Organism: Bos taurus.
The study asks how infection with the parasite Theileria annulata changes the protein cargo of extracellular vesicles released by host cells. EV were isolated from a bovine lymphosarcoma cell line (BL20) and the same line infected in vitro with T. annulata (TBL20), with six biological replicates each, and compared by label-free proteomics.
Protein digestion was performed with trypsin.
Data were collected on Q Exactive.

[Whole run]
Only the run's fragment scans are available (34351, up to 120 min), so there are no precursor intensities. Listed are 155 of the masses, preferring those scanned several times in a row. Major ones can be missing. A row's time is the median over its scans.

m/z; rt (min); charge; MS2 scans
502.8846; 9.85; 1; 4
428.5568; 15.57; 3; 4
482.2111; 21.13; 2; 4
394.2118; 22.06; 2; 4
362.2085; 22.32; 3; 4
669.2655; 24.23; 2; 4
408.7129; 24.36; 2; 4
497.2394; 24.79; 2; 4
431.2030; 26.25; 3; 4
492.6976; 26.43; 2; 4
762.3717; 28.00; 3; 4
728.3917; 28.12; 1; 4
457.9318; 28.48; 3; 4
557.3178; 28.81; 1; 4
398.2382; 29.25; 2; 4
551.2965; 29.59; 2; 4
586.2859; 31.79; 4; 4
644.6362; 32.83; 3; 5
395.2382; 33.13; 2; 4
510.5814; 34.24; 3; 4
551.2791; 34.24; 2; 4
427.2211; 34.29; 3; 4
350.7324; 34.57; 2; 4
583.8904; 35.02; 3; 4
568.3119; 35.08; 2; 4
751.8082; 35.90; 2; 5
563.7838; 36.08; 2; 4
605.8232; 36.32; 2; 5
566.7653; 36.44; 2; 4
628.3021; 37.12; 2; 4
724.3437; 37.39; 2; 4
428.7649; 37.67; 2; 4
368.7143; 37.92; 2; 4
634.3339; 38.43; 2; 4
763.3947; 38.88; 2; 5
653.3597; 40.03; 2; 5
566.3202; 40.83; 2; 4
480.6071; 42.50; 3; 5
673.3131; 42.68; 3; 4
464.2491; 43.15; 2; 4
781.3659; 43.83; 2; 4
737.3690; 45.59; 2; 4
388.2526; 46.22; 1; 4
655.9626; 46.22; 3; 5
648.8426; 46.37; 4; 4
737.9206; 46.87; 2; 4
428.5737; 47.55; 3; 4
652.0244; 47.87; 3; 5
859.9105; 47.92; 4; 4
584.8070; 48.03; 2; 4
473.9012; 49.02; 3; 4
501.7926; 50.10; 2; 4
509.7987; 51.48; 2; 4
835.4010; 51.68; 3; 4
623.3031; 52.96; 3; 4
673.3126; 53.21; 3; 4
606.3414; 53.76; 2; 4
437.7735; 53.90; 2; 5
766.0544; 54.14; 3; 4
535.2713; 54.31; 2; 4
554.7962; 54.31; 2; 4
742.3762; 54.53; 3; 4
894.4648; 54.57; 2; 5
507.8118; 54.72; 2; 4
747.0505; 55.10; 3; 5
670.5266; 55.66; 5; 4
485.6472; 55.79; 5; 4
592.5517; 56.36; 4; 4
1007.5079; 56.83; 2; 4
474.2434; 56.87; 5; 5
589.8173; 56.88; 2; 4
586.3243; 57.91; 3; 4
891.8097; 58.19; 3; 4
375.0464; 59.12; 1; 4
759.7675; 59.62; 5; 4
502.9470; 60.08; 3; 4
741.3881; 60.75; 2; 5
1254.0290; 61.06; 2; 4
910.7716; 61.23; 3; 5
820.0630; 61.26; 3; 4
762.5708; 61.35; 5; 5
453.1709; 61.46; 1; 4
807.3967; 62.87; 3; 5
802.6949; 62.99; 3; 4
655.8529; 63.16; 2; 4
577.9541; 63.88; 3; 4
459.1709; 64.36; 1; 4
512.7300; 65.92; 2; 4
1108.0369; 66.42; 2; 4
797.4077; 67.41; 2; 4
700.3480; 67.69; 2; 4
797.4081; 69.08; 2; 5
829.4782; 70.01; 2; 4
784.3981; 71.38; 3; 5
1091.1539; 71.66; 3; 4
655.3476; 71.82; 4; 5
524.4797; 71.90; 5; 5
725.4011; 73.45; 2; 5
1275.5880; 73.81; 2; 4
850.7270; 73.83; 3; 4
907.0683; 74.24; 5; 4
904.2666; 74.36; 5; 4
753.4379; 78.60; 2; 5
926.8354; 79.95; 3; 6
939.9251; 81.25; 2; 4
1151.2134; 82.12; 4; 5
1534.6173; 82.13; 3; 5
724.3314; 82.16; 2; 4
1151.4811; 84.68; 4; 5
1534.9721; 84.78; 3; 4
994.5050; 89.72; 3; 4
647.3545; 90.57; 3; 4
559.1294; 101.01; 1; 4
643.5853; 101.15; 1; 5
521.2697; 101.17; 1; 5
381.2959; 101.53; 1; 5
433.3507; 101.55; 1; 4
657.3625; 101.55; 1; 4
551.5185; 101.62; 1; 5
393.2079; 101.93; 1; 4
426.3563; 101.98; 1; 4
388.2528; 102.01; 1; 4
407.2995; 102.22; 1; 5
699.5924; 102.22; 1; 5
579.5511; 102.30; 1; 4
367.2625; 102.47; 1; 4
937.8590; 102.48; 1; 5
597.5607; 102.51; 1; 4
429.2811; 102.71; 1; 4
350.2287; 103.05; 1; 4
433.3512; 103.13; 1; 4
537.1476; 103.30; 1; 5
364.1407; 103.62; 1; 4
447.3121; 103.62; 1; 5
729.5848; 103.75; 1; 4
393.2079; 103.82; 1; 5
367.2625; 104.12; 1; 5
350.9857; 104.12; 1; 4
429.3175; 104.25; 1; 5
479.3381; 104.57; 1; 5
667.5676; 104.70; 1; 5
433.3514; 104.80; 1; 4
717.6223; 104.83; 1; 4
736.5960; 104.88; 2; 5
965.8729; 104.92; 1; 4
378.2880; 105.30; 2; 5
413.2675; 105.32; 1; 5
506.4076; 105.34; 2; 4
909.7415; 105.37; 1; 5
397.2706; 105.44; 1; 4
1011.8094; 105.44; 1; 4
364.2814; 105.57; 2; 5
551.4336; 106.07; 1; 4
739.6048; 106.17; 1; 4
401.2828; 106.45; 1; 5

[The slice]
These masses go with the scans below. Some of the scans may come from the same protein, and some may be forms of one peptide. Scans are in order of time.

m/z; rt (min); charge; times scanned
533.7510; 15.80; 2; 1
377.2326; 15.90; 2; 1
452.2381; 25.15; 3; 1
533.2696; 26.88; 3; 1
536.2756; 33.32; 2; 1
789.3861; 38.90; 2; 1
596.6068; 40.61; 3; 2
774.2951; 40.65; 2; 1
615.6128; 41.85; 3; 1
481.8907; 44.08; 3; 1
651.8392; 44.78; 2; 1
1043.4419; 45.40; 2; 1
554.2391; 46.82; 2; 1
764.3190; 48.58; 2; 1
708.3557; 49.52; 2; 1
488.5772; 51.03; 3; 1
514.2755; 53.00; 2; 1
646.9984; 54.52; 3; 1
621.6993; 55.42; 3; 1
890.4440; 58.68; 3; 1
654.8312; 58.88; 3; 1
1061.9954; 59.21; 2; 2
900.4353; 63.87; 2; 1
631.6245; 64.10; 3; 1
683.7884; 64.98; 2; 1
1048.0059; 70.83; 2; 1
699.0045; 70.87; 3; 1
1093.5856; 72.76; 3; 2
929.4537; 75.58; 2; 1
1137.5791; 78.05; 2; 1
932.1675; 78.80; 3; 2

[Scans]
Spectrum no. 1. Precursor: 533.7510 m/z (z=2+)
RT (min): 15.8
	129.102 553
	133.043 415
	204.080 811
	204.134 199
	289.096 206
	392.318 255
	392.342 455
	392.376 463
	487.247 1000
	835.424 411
Best candidate: C[Carbamidomethyl]AGYKPGEGK - probable
Protein: Prothrombin (F2, P00735)
Assigned peaks: 129.10 -> y1-H2O | 133.04 -> a1 | 204.08 -> a2 | 204.13 -> y2 | 289.10 -> b3 | 487.25 -> y5 | 835.42 -> y8

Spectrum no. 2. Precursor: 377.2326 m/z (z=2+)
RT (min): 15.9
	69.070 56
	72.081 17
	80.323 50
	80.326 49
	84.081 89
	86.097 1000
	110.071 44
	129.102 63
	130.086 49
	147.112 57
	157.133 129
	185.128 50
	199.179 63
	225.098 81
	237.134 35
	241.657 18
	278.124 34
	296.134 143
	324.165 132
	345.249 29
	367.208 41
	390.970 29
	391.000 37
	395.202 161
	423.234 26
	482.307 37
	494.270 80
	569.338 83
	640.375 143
Best candidate: IASHVVK - confident
Protein: Carboxypeptidase B2 (CPB2, Q2KIG3)
Assigned peaks: 72.08 -> Imm-V | 84.08 -> Imm-K-NH3 | 86.10 -> Imm-L/I | 110.07 -> Imm-H | 129.10 -> y1-H2O | 130.09 -> y1-NH3 | 147.11 -> y1 | 157.13 -> a2 | 185.13 -> b2 | 225.10 -> SH internal | 237.13 -> HV internal | 241.66 -> y4^2 | 278.12 -> ASH-H2O internal | 296.13 -> ASH internal | 324.17 -> SHV internal | 345.25 -> y3 | 395.20 -> ASHV internal | 423.23 -> SHVV internal | 482.31 -> y4 | 569.34 -> y5 | 640.38 -> y6

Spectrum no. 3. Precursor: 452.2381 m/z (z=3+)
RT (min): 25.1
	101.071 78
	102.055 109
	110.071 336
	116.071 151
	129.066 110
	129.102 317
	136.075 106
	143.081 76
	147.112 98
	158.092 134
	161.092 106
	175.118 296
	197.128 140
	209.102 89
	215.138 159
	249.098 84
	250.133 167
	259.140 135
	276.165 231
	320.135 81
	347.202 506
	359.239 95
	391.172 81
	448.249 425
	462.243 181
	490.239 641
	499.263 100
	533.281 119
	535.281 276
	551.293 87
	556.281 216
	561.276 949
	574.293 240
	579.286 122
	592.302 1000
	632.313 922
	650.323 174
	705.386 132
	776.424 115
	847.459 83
Best candidate: ELQHAALGSTATR - confident
Protein: Secretory carrier-associated membrane protein 3 (SCAMP3, Q58DR5)
Assigned peaks: 101.07 -> Imm-Q | 102.06 -> a1 | 110.07 -> Imm-H | 143.08 -> AA internal | 158.09 -> y1-NH3 | 175.12 -> y1 | 209.10 -> HA internal | 215.14 -> a2 | 259.14 -> y2-NH3 | 276.17 -> y2 | 347.20 -> y3 | 448.25 -> y4 | 490.24 -> b4-H2O | 535.28 -> y5 | 551.29 -> a5 | 561.28 -> b5-H2O | 574.29 -> y6-H2O | 579.29 -> b5 | 592.30 -> y6 | 632.31 -> b6-H2O | 650.32 -> b6 | 705.39 -> y7 | 776.42 -> y8 | 847.46 -> y9

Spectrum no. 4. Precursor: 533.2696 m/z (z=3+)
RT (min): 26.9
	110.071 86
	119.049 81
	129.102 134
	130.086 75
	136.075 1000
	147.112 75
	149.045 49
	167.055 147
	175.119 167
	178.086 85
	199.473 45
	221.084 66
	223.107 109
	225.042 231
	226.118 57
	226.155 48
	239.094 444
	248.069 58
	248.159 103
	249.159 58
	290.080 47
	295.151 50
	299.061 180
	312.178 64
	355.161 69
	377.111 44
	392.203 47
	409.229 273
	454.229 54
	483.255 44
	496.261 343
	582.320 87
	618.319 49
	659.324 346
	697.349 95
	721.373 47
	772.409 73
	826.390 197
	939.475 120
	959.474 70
Best candidate: YVFTDISYSIPHR - possible
Protein: Small ribosomal subunit protein mS22 (MRPS22, P82649), if the peptide is right
Assigned peaks: 110.07 -> Imm-H | 136.08 -> Imm-Y | 175.12 -> y1 | 295.15 -> y2-NH3 | 312.18 -> y2 | 409.23 -> y3 | 772.41 -> y6 | 826.39 -> b7
Likely co-fragmented peptide: KPQEVNELYSPHR, 3+, precursor 532.94. Ions: 226.16 -> b2 | 483.26 -> b4 | 496.26 -> y4 | 582.32 -> b5 | 659.32 -> y5

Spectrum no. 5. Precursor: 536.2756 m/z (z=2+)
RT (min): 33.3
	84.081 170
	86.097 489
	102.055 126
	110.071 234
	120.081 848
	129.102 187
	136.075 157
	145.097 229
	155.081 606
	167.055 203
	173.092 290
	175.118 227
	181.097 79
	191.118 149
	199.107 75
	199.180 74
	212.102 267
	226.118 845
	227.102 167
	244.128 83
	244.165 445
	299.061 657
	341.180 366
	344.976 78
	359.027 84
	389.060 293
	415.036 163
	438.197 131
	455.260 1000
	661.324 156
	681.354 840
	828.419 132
Best candidate: ATAFPEPNPK - confident
Protein: Integrin subunit alpha 4 (ITGA4, F1MEF6)
Assigned peaks: 84.08 -> Imm-K-NH3 | 102.06 -> Imm-E | 120.08 -> Imm-F | 129.10 -> y1-H2O | 145.10 -> a2 | 155.08 -> b2-H2O | 173.09 -> b2 | 199.11 -> PE-CO internal | 212.10 -> PN internal | 226.12 -> b3-H2O | 227.10 -> PE internal | 244.13 -> b3 | 244.17 -> y2 | 341.18 -> y6^2 | 438.20 -> PEPN internal | 455.26 -> y4 | 681.35 -> y6 | 828.42 -> y7

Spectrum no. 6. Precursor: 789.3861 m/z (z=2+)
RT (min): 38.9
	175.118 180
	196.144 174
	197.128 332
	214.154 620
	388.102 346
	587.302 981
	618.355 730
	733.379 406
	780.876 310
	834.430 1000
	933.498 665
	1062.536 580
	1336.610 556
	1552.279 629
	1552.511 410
Best candidate: QINC[Carbamidomethyl]EVTDSSGIVR - probable
Protein: Integrin subunit alpha 4 (ITGA4, F1MEF6)
Assigned peaks: 175.12 -> y1 | 214.15 -> a2 | 618.36 -> y6 | 733.38 -> y7 | 834.43 -> y8 | 933.50 -> y9 | 1062.54 -> y10 | 1336.61 -> y12

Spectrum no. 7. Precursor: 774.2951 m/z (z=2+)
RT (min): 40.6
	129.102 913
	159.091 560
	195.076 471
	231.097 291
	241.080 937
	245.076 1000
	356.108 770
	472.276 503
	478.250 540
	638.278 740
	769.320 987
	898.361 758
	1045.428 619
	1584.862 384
Best candidate: EEDEFEMC[Carbamidomethyl]TTEK - probable
Protein: Integrin subunit alpha 4 (ITGA4, F1MEF6)
Assigned peaks: 129.10 -> y1-H2O | 231.10 -> a2 | 241.08 -> b2-H2O | 245.08 -> ED internal | 356.11 -> b3-H2O | 478.25 -> y4 | 638.28 -> y5 | 769.32 -> y6 | 898.36 -> y7 | 1045.43 -> y8

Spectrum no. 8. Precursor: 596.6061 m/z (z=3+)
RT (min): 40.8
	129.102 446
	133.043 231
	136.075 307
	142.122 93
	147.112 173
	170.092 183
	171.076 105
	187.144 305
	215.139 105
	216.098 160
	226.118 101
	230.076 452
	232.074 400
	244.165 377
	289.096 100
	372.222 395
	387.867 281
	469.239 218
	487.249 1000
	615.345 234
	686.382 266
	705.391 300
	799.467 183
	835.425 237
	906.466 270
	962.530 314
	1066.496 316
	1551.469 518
Best candidate: ITDNMFC[Carbamidomethyl]AGYKPGEGK - probable
Protein: Prothrombin (F2, P00735)
Assigned peaks: 129.10 -> y1-H2O | 133.04 -> Imm-C(cam) | 136.08 -> Imm-Y | 147.11 -> y1 | 187.14 -> a2 | 215.14 -> b2 | 289.10 -> C[Carbamidomethyl]AG internal | 469.24 -> y5-H2O | 487.25 -> y5 | 615.35 -> y6 | 835.43 -> y8 | 906.47 -> y9 | 1066.50 -> y10

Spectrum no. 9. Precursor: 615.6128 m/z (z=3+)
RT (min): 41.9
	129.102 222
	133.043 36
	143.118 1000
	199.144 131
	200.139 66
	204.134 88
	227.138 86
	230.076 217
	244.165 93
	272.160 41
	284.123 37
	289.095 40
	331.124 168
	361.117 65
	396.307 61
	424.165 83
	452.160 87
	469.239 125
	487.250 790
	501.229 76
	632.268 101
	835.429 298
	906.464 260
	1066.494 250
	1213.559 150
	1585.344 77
Compared with scan 8, this peptide measures about 57.02 Da heavier. The peaks in common include that scan's y5, y8, y9 and y10. Shifted by that mass: scan 8's b2 to 272.16, y1 to 204.13 (y2 here).
Best candidate: [Carbamidomethyl]-ITDNMFC[Carbamidomethyl]AGYKPGEGK - likely
Protein: Prothrombin (F2, P00735), if the peptide is right
Assigned peaks: 129.10 -> y1-H2O | 133.04 -> Imm-C(cam) | 143.12 -> a1 | 204.13 -> y2 | 230.08 -> DN internal | 244.17 -> a2 | 272.16 -> b2 | 284.12 -> PGE internal | 289.10 -> C[Carbamidomethyl]AG internal | 331.12 -> TDN internal | 361.12 -> DNM internal | 452.16 -> C[Carbamidomethyl]AGY internal | 469.24 -> y5-H2O | 487.25 -> y5 | 501.23 -> b4 | 632.27 -> b5 | 835.43 -> y8 | 906.46 -> y9 | 1066.49 -> y10 | 1213.56 -> y11

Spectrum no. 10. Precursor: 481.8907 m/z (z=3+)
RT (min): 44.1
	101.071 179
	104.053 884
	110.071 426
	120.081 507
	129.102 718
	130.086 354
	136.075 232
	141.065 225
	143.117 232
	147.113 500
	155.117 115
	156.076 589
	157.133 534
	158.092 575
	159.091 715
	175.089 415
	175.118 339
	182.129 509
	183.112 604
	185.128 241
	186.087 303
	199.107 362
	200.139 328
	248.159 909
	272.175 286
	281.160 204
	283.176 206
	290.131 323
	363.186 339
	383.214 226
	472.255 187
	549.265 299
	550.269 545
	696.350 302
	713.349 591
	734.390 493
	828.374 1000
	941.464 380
Best candidate: NAMWIDC[Carbamidomethyl]GIHAR - confident
Protein: Carboxypeptidase B2 (CPB2, Q2KIG3)
Assigned peaks: 104.05 -> Imm-M | 110.07 -> Imm-H | 158.09 -> a2 | 159.09 -> Imm-W | 175.12 -> y1 | 186.09 -> b2 | 383.21 -> y3 | 713.35 -> y6 | 828.37 -> y7 | 941.46 -> y8

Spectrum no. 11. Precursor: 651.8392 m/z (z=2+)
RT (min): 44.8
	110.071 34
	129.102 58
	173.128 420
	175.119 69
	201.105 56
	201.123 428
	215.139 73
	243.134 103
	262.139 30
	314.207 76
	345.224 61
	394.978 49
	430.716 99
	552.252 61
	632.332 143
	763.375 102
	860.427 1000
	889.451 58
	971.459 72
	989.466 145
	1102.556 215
Best candidate: TVIEPMASEGLR - confident
Protein: Calcium-transporting ATPase (ATP2B1, A0A3Q1ND98)
Assigned peaks: 173.13 -> a2 | 175.12 -> y1 | 201.12 -> b2 | 215.14 -> IE-CO internal | 243.13 -> IE internal | 314.21 -> b3 | 345.22 -> y3 | 430.72 -> y8^2 | 632.33 -> y6 | 763.38 -> y7 | 860.43 -> y8 | 971.46 -> y9-H2O | 989.47 -> y9 | 1102.56 -> y10

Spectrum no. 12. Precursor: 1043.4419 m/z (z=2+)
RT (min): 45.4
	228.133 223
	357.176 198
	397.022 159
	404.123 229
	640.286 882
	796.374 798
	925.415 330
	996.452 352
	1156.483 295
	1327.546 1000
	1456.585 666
Best candidate: LNEC[Carbamidomethyl]LEGNC[Carbamidomethyl]AEGVGMNYR - confident
Protein: Prothrombin (F2, P00735)
Assigned peaks: 228.13 -> b2 | 357.18 -> b3 | 404.12 -> NEC[Carbamidomethyl] internal | 640.29 -> y5 | 796.37 -> y7 | 925.42 -> y8 | 996.45 -> y9 | 1156.48 -> y10 | 1327.55 -> y12 | 1456.59 -> y13

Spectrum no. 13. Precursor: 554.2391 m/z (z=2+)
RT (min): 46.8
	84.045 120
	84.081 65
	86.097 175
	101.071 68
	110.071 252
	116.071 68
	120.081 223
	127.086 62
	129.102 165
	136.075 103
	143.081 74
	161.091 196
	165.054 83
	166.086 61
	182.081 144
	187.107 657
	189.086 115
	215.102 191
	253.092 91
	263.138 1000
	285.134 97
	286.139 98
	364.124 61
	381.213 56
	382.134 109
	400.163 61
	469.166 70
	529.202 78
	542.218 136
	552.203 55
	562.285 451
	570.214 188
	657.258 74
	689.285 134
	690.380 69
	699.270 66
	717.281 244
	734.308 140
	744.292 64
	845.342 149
Best candidate: TSEDHFQPF - confident
Protein: Prothrombin (F2, P00735)
Assigned peaks: 84.05 -> Imm-E-H2O | 101.07 -> Imm-Q | 110.07 -> Imm-H | 120.08 -> Imm-F | 161.09 -> a2 | 166.09 -> y1 | 189.09 -> b2 | 253.09 -> DH internal | 263.14 -> y2 | 285.13 -> HF internal | 364.12 -> EDH-H2O internal | 382.13 -> EDH internal | 400.16 -> DHF internal | 469.17 -> SEDH internal | 529.20 -> EDHF internal | 542.22 -> a5 | 552.20 -> b5-H2O | 570.21 -> b5 | 689.29 -> a6 | 699.27 -> b6-H2O | 717.28 -> b6 | 845.34 -> b7

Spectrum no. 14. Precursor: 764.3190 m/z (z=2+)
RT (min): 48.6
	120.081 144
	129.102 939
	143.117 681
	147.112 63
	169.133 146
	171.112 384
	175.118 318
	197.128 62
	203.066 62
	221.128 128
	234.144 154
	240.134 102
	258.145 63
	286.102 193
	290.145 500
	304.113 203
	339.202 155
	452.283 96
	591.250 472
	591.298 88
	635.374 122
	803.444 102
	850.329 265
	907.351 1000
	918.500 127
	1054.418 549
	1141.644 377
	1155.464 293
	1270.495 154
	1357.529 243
Best candidate: AVSDTFGSGDWDDR - confident
Protein: PP1201 protein (TMBIM1, Q6QRN7)
Assigned peaks: 120.08 -> Imm-F | 143.12 -> a2 | 171.11 -> b2 | 175.12 -> y1 | 203.07 -> SD internal | 240.13 -> b3-H2O | 258.15 -> b3 | 286.10 -> SDT-H2O internal | 290.15 -> y2 | 304.11 -> SDT internal | 591.25 -> y4 | 850.33 -> y7 | 907.35 -> y8 | 1054.42 -> y9 | 1155.46 -> y10 | 1270.50 -> y11 | 1357.53 -> y12

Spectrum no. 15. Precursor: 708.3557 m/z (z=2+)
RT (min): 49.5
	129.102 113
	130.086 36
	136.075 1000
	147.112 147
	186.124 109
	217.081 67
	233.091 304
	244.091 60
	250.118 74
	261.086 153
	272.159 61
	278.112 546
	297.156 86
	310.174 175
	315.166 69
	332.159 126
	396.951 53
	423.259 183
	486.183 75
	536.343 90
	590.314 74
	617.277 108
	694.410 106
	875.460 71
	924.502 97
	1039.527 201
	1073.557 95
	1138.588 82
Best candidate: YNVDTESALLYK - confident
Protein: Integrin subunit alpha 4 (ITGA4, F1MEF6)
Assigned peaks: 129.10 -> y1-H2O | 130.09 -> y1-NH3 | 136.08 -> Imm-Y | 147.11 -> y1 | 217.08 -> DT internal | 250.12 -> a2 | 261.09 -> b2-NH3 | 272.16 -> SAL internal | 278.11 -> b2 | 310.17 -> y2 | 423.26 -> y3 | 536.34 -> y4 | 694.41 -> y6 | 924.50 -> y8 | 1039.53 -> y9 | 1138.59 -> y10

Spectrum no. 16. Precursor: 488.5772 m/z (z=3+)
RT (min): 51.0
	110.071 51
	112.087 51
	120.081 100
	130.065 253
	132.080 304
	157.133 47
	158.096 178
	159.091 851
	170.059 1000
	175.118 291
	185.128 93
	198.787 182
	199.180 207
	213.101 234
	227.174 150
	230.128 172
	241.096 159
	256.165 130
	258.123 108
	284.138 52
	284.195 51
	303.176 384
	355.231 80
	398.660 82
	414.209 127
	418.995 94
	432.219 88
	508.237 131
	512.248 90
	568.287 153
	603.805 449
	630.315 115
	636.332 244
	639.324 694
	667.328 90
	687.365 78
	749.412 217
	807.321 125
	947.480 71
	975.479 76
Best candidate: no confident match

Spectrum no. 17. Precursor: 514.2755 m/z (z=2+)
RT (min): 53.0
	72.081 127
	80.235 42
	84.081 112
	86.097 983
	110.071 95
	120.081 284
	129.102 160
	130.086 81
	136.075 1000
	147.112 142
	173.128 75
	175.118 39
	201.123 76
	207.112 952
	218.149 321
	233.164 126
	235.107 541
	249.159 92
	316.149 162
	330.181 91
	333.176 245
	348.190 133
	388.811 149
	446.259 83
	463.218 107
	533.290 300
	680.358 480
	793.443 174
Best candidate: AYIFSIDAK - confident
Protein: Integrin subunit alpha 4 (ITGA4, F1MEF6)
Assigned peaks: 84.08 -> Imm-K-NH3 | 86.10 -> Imm-L/I | 120.08 -> Imm-F | 129.10 -> y1-H2O | 130.09 -> y1-NH3 | 136.08 -> Imm-Y | 147.11 -> y1 | 201.12 -> y2-NH3 | 207.11 -> a2 | 218.15 -> y2 | 235.11 -> b2 | 316.15 -> y3-NH3 | 330.18 -> b3-H2O | 333.18 -> y3 | 348.19 -> b3 | 446.26 -> y4 | 463.22 -> FSID internal | 533.29 -> y5 | 680.36 -> y6 | 793.44 -> y7

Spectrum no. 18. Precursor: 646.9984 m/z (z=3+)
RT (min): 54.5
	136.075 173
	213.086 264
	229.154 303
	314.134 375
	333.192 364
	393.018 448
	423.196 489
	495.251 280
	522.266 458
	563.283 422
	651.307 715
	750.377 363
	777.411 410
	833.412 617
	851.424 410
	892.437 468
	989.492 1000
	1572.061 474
Best candidate: not identified

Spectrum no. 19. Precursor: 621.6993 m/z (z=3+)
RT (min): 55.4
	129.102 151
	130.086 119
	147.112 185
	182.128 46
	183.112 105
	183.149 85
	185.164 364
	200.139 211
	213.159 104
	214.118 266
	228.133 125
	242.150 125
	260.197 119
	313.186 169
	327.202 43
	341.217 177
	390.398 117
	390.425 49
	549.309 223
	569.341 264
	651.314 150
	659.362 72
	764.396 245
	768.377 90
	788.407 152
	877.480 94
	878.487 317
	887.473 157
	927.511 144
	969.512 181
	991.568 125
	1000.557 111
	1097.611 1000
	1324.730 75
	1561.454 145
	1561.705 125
Best candidate: VLQVVNLPLVERPVC[Carbamidomethyl]K - confident
Protein: Prothrombin (F2, P00735)
Assigned peaks: 129.10 -> y1-H2O | 130.09 -> y1-NH3 | 147.11 -> y1 | 185.16 -> a2 | 200.14 -> QV-CO internal | 213.16 -> b2 | 214.12 -> VN internal | 228.13 -> QV internal | 242.15 -> LQ internal | 313.19 -> VVN internal | 327.20 -> QVV internal | 341.22 -> b3 | 549.31 -> y9^2 | 659.36 -> y5 | 788.41 -> y6 | 887.47 -> y7 | 1000.56 -> y8 | 1097.61 -> y9 | 1324.73 -> y11

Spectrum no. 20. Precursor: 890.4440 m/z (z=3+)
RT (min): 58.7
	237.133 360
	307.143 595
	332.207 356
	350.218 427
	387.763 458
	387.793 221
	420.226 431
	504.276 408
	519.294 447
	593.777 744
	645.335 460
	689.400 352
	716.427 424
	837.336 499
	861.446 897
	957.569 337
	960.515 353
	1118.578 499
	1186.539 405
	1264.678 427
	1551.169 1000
Best candidate: HVIPM[Oxidation]NPNTDDLFKAVGDGIVLC[Carbamidomethyl]K - probable
Protein: Plastin-3 (PLS3, A7E3Q8)
Assigned peaks: 237.13 -> b2 | 307.14 -> y2 | 332.21 -> b3-H2O | 350.22 -> b3 | 420.23 -> y3 | 519.29 -> y4 | 689.40 -> y6 | 861.45 -> y8 | 960.52 -> y9 | 1186.54 -> b11-CH4SO

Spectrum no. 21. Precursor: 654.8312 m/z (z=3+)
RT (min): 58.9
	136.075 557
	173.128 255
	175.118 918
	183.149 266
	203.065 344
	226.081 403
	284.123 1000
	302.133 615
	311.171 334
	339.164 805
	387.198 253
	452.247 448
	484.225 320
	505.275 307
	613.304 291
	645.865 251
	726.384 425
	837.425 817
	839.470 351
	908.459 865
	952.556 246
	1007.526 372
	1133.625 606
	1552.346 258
Best candidate: unassigned

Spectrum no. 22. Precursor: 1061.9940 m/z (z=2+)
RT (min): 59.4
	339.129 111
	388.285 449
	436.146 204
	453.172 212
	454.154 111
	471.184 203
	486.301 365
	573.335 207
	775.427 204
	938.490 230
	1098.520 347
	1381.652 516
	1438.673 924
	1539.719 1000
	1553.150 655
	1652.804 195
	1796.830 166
Best candidate: NPDGSITGPWC[Carbamidomethyl]YTTSPTLR - confident
Protein: Prothrombin (F2, P00735)
Assigned peaks: 453.17 -> b5-H2O | 454.15 -> b5-NH3 | 471.18 -> b5 | 486.30 -> y4 | 573.34 -> y5 | 775.43 -> y7 | 938.49 -> y8 | 1098.52 -> y9 | 1381.65 -> y11 | 1438.67 -> y12 | 1539.72 -> y13 | 1652.80 -> y14

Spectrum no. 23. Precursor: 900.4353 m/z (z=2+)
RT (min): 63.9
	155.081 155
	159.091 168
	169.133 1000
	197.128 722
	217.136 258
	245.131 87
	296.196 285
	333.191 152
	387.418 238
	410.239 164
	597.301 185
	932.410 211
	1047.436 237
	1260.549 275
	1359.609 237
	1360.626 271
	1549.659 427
Best candidate: IMPVVNVDGYDYTWK - confident
Protein: Carboxypeptidase B2 (CPB2, Q2KIG3)
Assigned peaks: 159.09 -> Imm-W | 217.14 -> a2 | 245.13 -> b2 | 296.20 -> PVV internal | 333.19 -> y2 | 410.24 -> PVVN internal | 597.30 -> y4 | 932.41 -> y7 | 1047.44 -> y8 | 1260.55 -> y10 | 1359.61 -> y11

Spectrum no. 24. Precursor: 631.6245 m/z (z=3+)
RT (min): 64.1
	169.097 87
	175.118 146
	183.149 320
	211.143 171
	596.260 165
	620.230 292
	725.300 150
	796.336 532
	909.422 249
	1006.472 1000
Best candidate: DQDFNPAVPLAENFC[Carbamidomethyl]R - probable
Protein: Prothrombin (F2, P00735)
Assigned peaks: 169.10 -> PA internal | 175.12 -> y1 | 183.15 -> PL-CO internal | 211.14 -> PL internal | 596.26 -> y4 | 620.23 -> b5 | 725.30 -> y5 | 796.34 -> y6 | 909.42 -> y7 | 1006.47 -> y8

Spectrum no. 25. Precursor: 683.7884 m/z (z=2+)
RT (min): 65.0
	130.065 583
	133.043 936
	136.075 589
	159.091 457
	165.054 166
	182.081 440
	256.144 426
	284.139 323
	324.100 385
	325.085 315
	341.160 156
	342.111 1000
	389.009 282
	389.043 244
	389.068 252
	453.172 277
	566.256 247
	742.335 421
Best candidate: NPDGSITGPWC[Carbamidomethyl]Y - probable
Protein: Prothrombin (F2, P00735)
Assigned peaks: 133.04 -> Imm-C(cam) | 136.08 -> Imm-Y | 159.09 -> Imm-W | 182.08 -> y1 | 256.14 -> PW-CO internal | 284.14 -> PW internal | 324.10 -> y2-H2O | 341.16 -> GPW internal | 342.11 -> y2 | 453.17 -> b5-H2O | 566.26 -> b6-H2O | 742.34 -> b8

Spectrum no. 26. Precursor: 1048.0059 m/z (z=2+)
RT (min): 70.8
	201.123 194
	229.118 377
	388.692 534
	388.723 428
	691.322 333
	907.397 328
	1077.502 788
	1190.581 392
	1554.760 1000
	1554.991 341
Best candidate: DLVTEEAFLGITDQETEGK - probable
Protein: Mannose-binding protein C (MBL, O02659)
Assigned peaks: 201.12 -> a2 | 229.12 -> b2 | 691.32 -> y6 | 907.40 -> y8 | 1077.50 -> y10 | 1190.58 -> y11

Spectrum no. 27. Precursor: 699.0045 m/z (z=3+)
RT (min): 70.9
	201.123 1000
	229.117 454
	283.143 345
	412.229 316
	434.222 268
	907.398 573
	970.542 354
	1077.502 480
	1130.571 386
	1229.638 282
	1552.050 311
Same neutral mass as scan 26, at another charge and at about the same time. Shared peaks include scan 26's b2, y8 and y10.
Best candidate: DLVTEEAFLGITDQETEGK - possible
Protein: Mannose-binding protein C (MBL, O02659), if the peptide is right
Assigned peaks: 201.12 -> a2 | 229.12 -> b2 | 434.22 -> y4 | 907.40 -> y8 | 1077.50 -> y10
Likely co-fragmented peptide: ATFYAAEIVC[Carbamidomethyl]GLQFLHQK, 3+, precursor 699.36. Ions: 412.23 -> y3 | 970.54 -> y8 | 1130.57 -> y9 | 1229.64 -> y10

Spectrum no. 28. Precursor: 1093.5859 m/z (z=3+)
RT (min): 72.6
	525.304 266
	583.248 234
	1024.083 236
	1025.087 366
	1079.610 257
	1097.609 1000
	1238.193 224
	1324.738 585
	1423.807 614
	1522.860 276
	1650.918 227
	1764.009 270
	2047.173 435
Best candidate: ETWTTSVAEVQPSVLQVVNLPLVERPVC[Carbamidomethyl]K - probable
Protein: Prothrombin (F2, P00735)
Assigned peaks: 525.30 -> PSVLQ internal | 1024.08 -> y18^2 | 1079.61 -> y9-H2O | 1097.61 -> y9 | 1324.74 -> y11 | 1423.81 -> y12 | 1522.86 -> y13 | 1650.92 -> y14 | 1764.01 -> y15 | 2047.17 -> y18

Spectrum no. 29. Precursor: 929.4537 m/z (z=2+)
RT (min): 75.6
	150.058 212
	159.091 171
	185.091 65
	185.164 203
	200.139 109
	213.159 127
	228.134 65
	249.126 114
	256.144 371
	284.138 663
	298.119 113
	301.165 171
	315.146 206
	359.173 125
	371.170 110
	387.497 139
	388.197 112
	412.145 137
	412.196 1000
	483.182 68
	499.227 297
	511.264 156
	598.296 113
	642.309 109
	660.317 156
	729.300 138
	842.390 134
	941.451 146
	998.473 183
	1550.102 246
Best candidate: IVEGQDAEVGLSPWQVM - confident
Protein: Prothrombin (F2, P00735)
Assigned peaks: 150.06 -> y1 | 159.09 -> Imm-W | 185.16 -> a2 | 213.16 -> b2 | 249.13 -> y2 | 359.17 -> y3-H2O | 371.17 -> SPW internal | 412.20 -> PWQ internal | 499.23 -> SPWQ internal | 511.26 -> PWQV internal | 642.31 -> b6 | 660.32 -> y5 | 842.39 -> b8 | 941.45 -> b9 | 998.47 -> b10

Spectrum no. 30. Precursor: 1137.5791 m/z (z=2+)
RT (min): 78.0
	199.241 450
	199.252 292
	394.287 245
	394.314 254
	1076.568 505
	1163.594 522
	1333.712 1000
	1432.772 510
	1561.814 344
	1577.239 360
Best candidate: IVEGQDAEVGLSPWQVMLFR - probable
Protein: Prothrombin (F2, P00735)
Assigned peaks: 1076.57 -> y8 | 1163.59 -> y9 | 1333.71 -> y11 | 1432.77 -> y12 | 1561.81 -> y13

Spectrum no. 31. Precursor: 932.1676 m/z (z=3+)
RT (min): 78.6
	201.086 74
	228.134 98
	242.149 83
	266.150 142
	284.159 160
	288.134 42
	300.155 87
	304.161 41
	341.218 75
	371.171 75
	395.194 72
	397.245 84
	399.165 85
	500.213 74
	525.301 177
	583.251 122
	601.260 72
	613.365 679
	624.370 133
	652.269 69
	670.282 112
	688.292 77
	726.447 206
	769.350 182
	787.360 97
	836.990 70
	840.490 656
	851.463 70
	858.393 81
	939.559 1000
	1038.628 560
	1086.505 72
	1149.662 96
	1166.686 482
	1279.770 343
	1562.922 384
Relative to scan 28, this peptide measures about 484.25 Da lighter. Shifted by that mass: that scan's y9 to 613.37 (y5 here), y11 to 840.49 (y7 here), y12 to 939.56 (y8 here), y13 to 1038.63 (y9 here), y14 to 1166.69 (y10 here).
Best candidate: ETWTTSVAEVQPSVLQVVNLPLVER - probable
Protein: Prothrombin (F2, P00735)
Assigned peaks: 201.09 -> AE internal | 228.13 -> VQ internal | 242.15 -> LQ internal | 266.15 -> PSV-H2O internal | 284.16 -> PSV internal | 288.13 -> TW internal | 300.16 -> VAE internal | 304.16 -> y2 | 341.22 -> VLQ internal | 397.25 -> PSVL internal | 399.17 -> b3-H2O | 500.21 -> b4-H2O | 525.30 -> PSVLQ internal | 601.26 -> b5-H2O | 613.37 -> y5 | 624.37 -> PSVLQV internal | 688.29 -> b6-H2O | 726.45 -> y6 | 787.36 -> b7-H2O | 836.99 -> y15-H2O^2 | 840.49 -> y7 | 858.39 -> b8-H2O | 939.56 -> y8 | 1038.63 -> y9 | 1086.51 -> b10-H2O | 1149.66 -> y10-NH3 | 1166.69 -> y10 | 1279.77 -> y11 | 1562.92 -> y14

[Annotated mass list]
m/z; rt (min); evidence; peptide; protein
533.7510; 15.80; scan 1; C[Carbamidomethyl]AGYKPGEGK; F2
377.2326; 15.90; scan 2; IASHVVK; CPB2
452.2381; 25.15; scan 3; ELQHAALGSTATR; SCAMP3
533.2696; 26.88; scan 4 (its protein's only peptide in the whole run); YVFTDISYSIPHR (uncertain); MRPS22, if the peptide is right (rests on one peptide)
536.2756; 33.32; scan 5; ATAFPEPNPK; ITGA4
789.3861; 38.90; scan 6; QINC[Carbamidomethyl]EVTDSSGIVR; ITGA4
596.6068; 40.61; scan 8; ITDNMFC[Carbamidomethyl]AGYKPGEGK; F2
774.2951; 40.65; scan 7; EEDEFEMC[Carbamidomethyl]TTEK; ITGA4
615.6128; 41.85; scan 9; [Carbamidomethyl]-ITDNMFC[Carbamidomethyl]AGYKPGEGK (uncertain); F2, if the peptide is right
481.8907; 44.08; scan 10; NAMWIDC[Carbamidomethyl]GIHAR; CPB2
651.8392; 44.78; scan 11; TVIEPMASEGLR; ATP2B1
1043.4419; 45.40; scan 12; LNEC[Carbamidomethyl]LEGNC[Carbamidomethyl]AEGVGMNYR; F2
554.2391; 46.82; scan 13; TSEDHFQPF; F2
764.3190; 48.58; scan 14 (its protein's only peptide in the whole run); AVSDTFGSGDWDDR; TMBIM1 (rests on one peptide)
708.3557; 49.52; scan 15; YNVDTESALLYK; ITGA4
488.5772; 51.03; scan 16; unknown; -
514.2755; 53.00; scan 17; AYIFSIDAK; ITGA4
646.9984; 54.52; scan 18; unknown; -
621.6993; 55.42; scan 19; VLQVVNLPLVERPVC[Carbamidomethyl]K; F2
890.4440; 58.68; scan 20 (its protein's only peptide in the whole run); HVIPM[Oxidation]NPNTDDLFKAVGDGIVLC[Carbamidomethyl]K; PLS3 (rests on one peptide)
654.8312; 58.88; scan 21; unknown; -
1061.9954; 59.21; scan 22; NPDGSITGPWC[Carbamidomethyl]YTTSPTLR; F2
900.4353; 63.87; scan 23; IMPVVNVDGYDYTWK; CPB2
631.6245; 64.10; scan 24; DQDFNPAVPLAENFC[Carbamidomethyl]R; F2
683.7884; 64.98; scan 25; NPDGSITGPWC[Carbamidomethyl]Y; F2
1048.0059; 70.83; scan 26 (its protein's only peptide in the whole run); DLVTEEAFLGITDQETEGK; MBL (rests on one peptide)
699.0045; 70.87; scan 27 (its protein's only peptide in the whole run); DLVTEEAFLGITDQETEGK (uncertain); MBL, if the peptide is right (rests on one peptide)
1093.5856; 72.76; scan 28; ETWTTSVAEVQPSVLQVVNLPLVERPVC[Carbamidomethyl]K; F2
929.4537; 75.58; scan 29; IVEGQDAEVGLSPWQVM; F2
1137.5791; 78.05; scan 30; IVEGQDAEVGLSPWQVMLFR; F2
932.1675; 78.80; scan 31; ETWTTSVAEVQPSVLQVVNLPLVER; F2

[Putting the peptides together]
- Scans 1, 8, 12, 13, 19, 22, 24, 25, 28, 29, 30 and 31: 12 peptides of Prothrombin (F2, P00735). These scans cover residues 101-118, 160-178, 249-264, 318-326, 367-386, 512-540 and 547-562 of its 625 residues. Scan 9 may belong here too.
- Scans 2, 10 and 23: 3 peptides of Carboxypeptidase B2 (CPB2, Q2KIG3). These scans cover residues 172-183, 219-233 and 415-421 of its 423 residues.
- Scans 5, 6, 7, 15 and 17: 5 peptides of Integrin subunit alpha 4 (ITGA4, F1MEF6). These scans cover residues 34-45, 281-289, 695-708, 793-804 and 940-949 of its 1033 residues.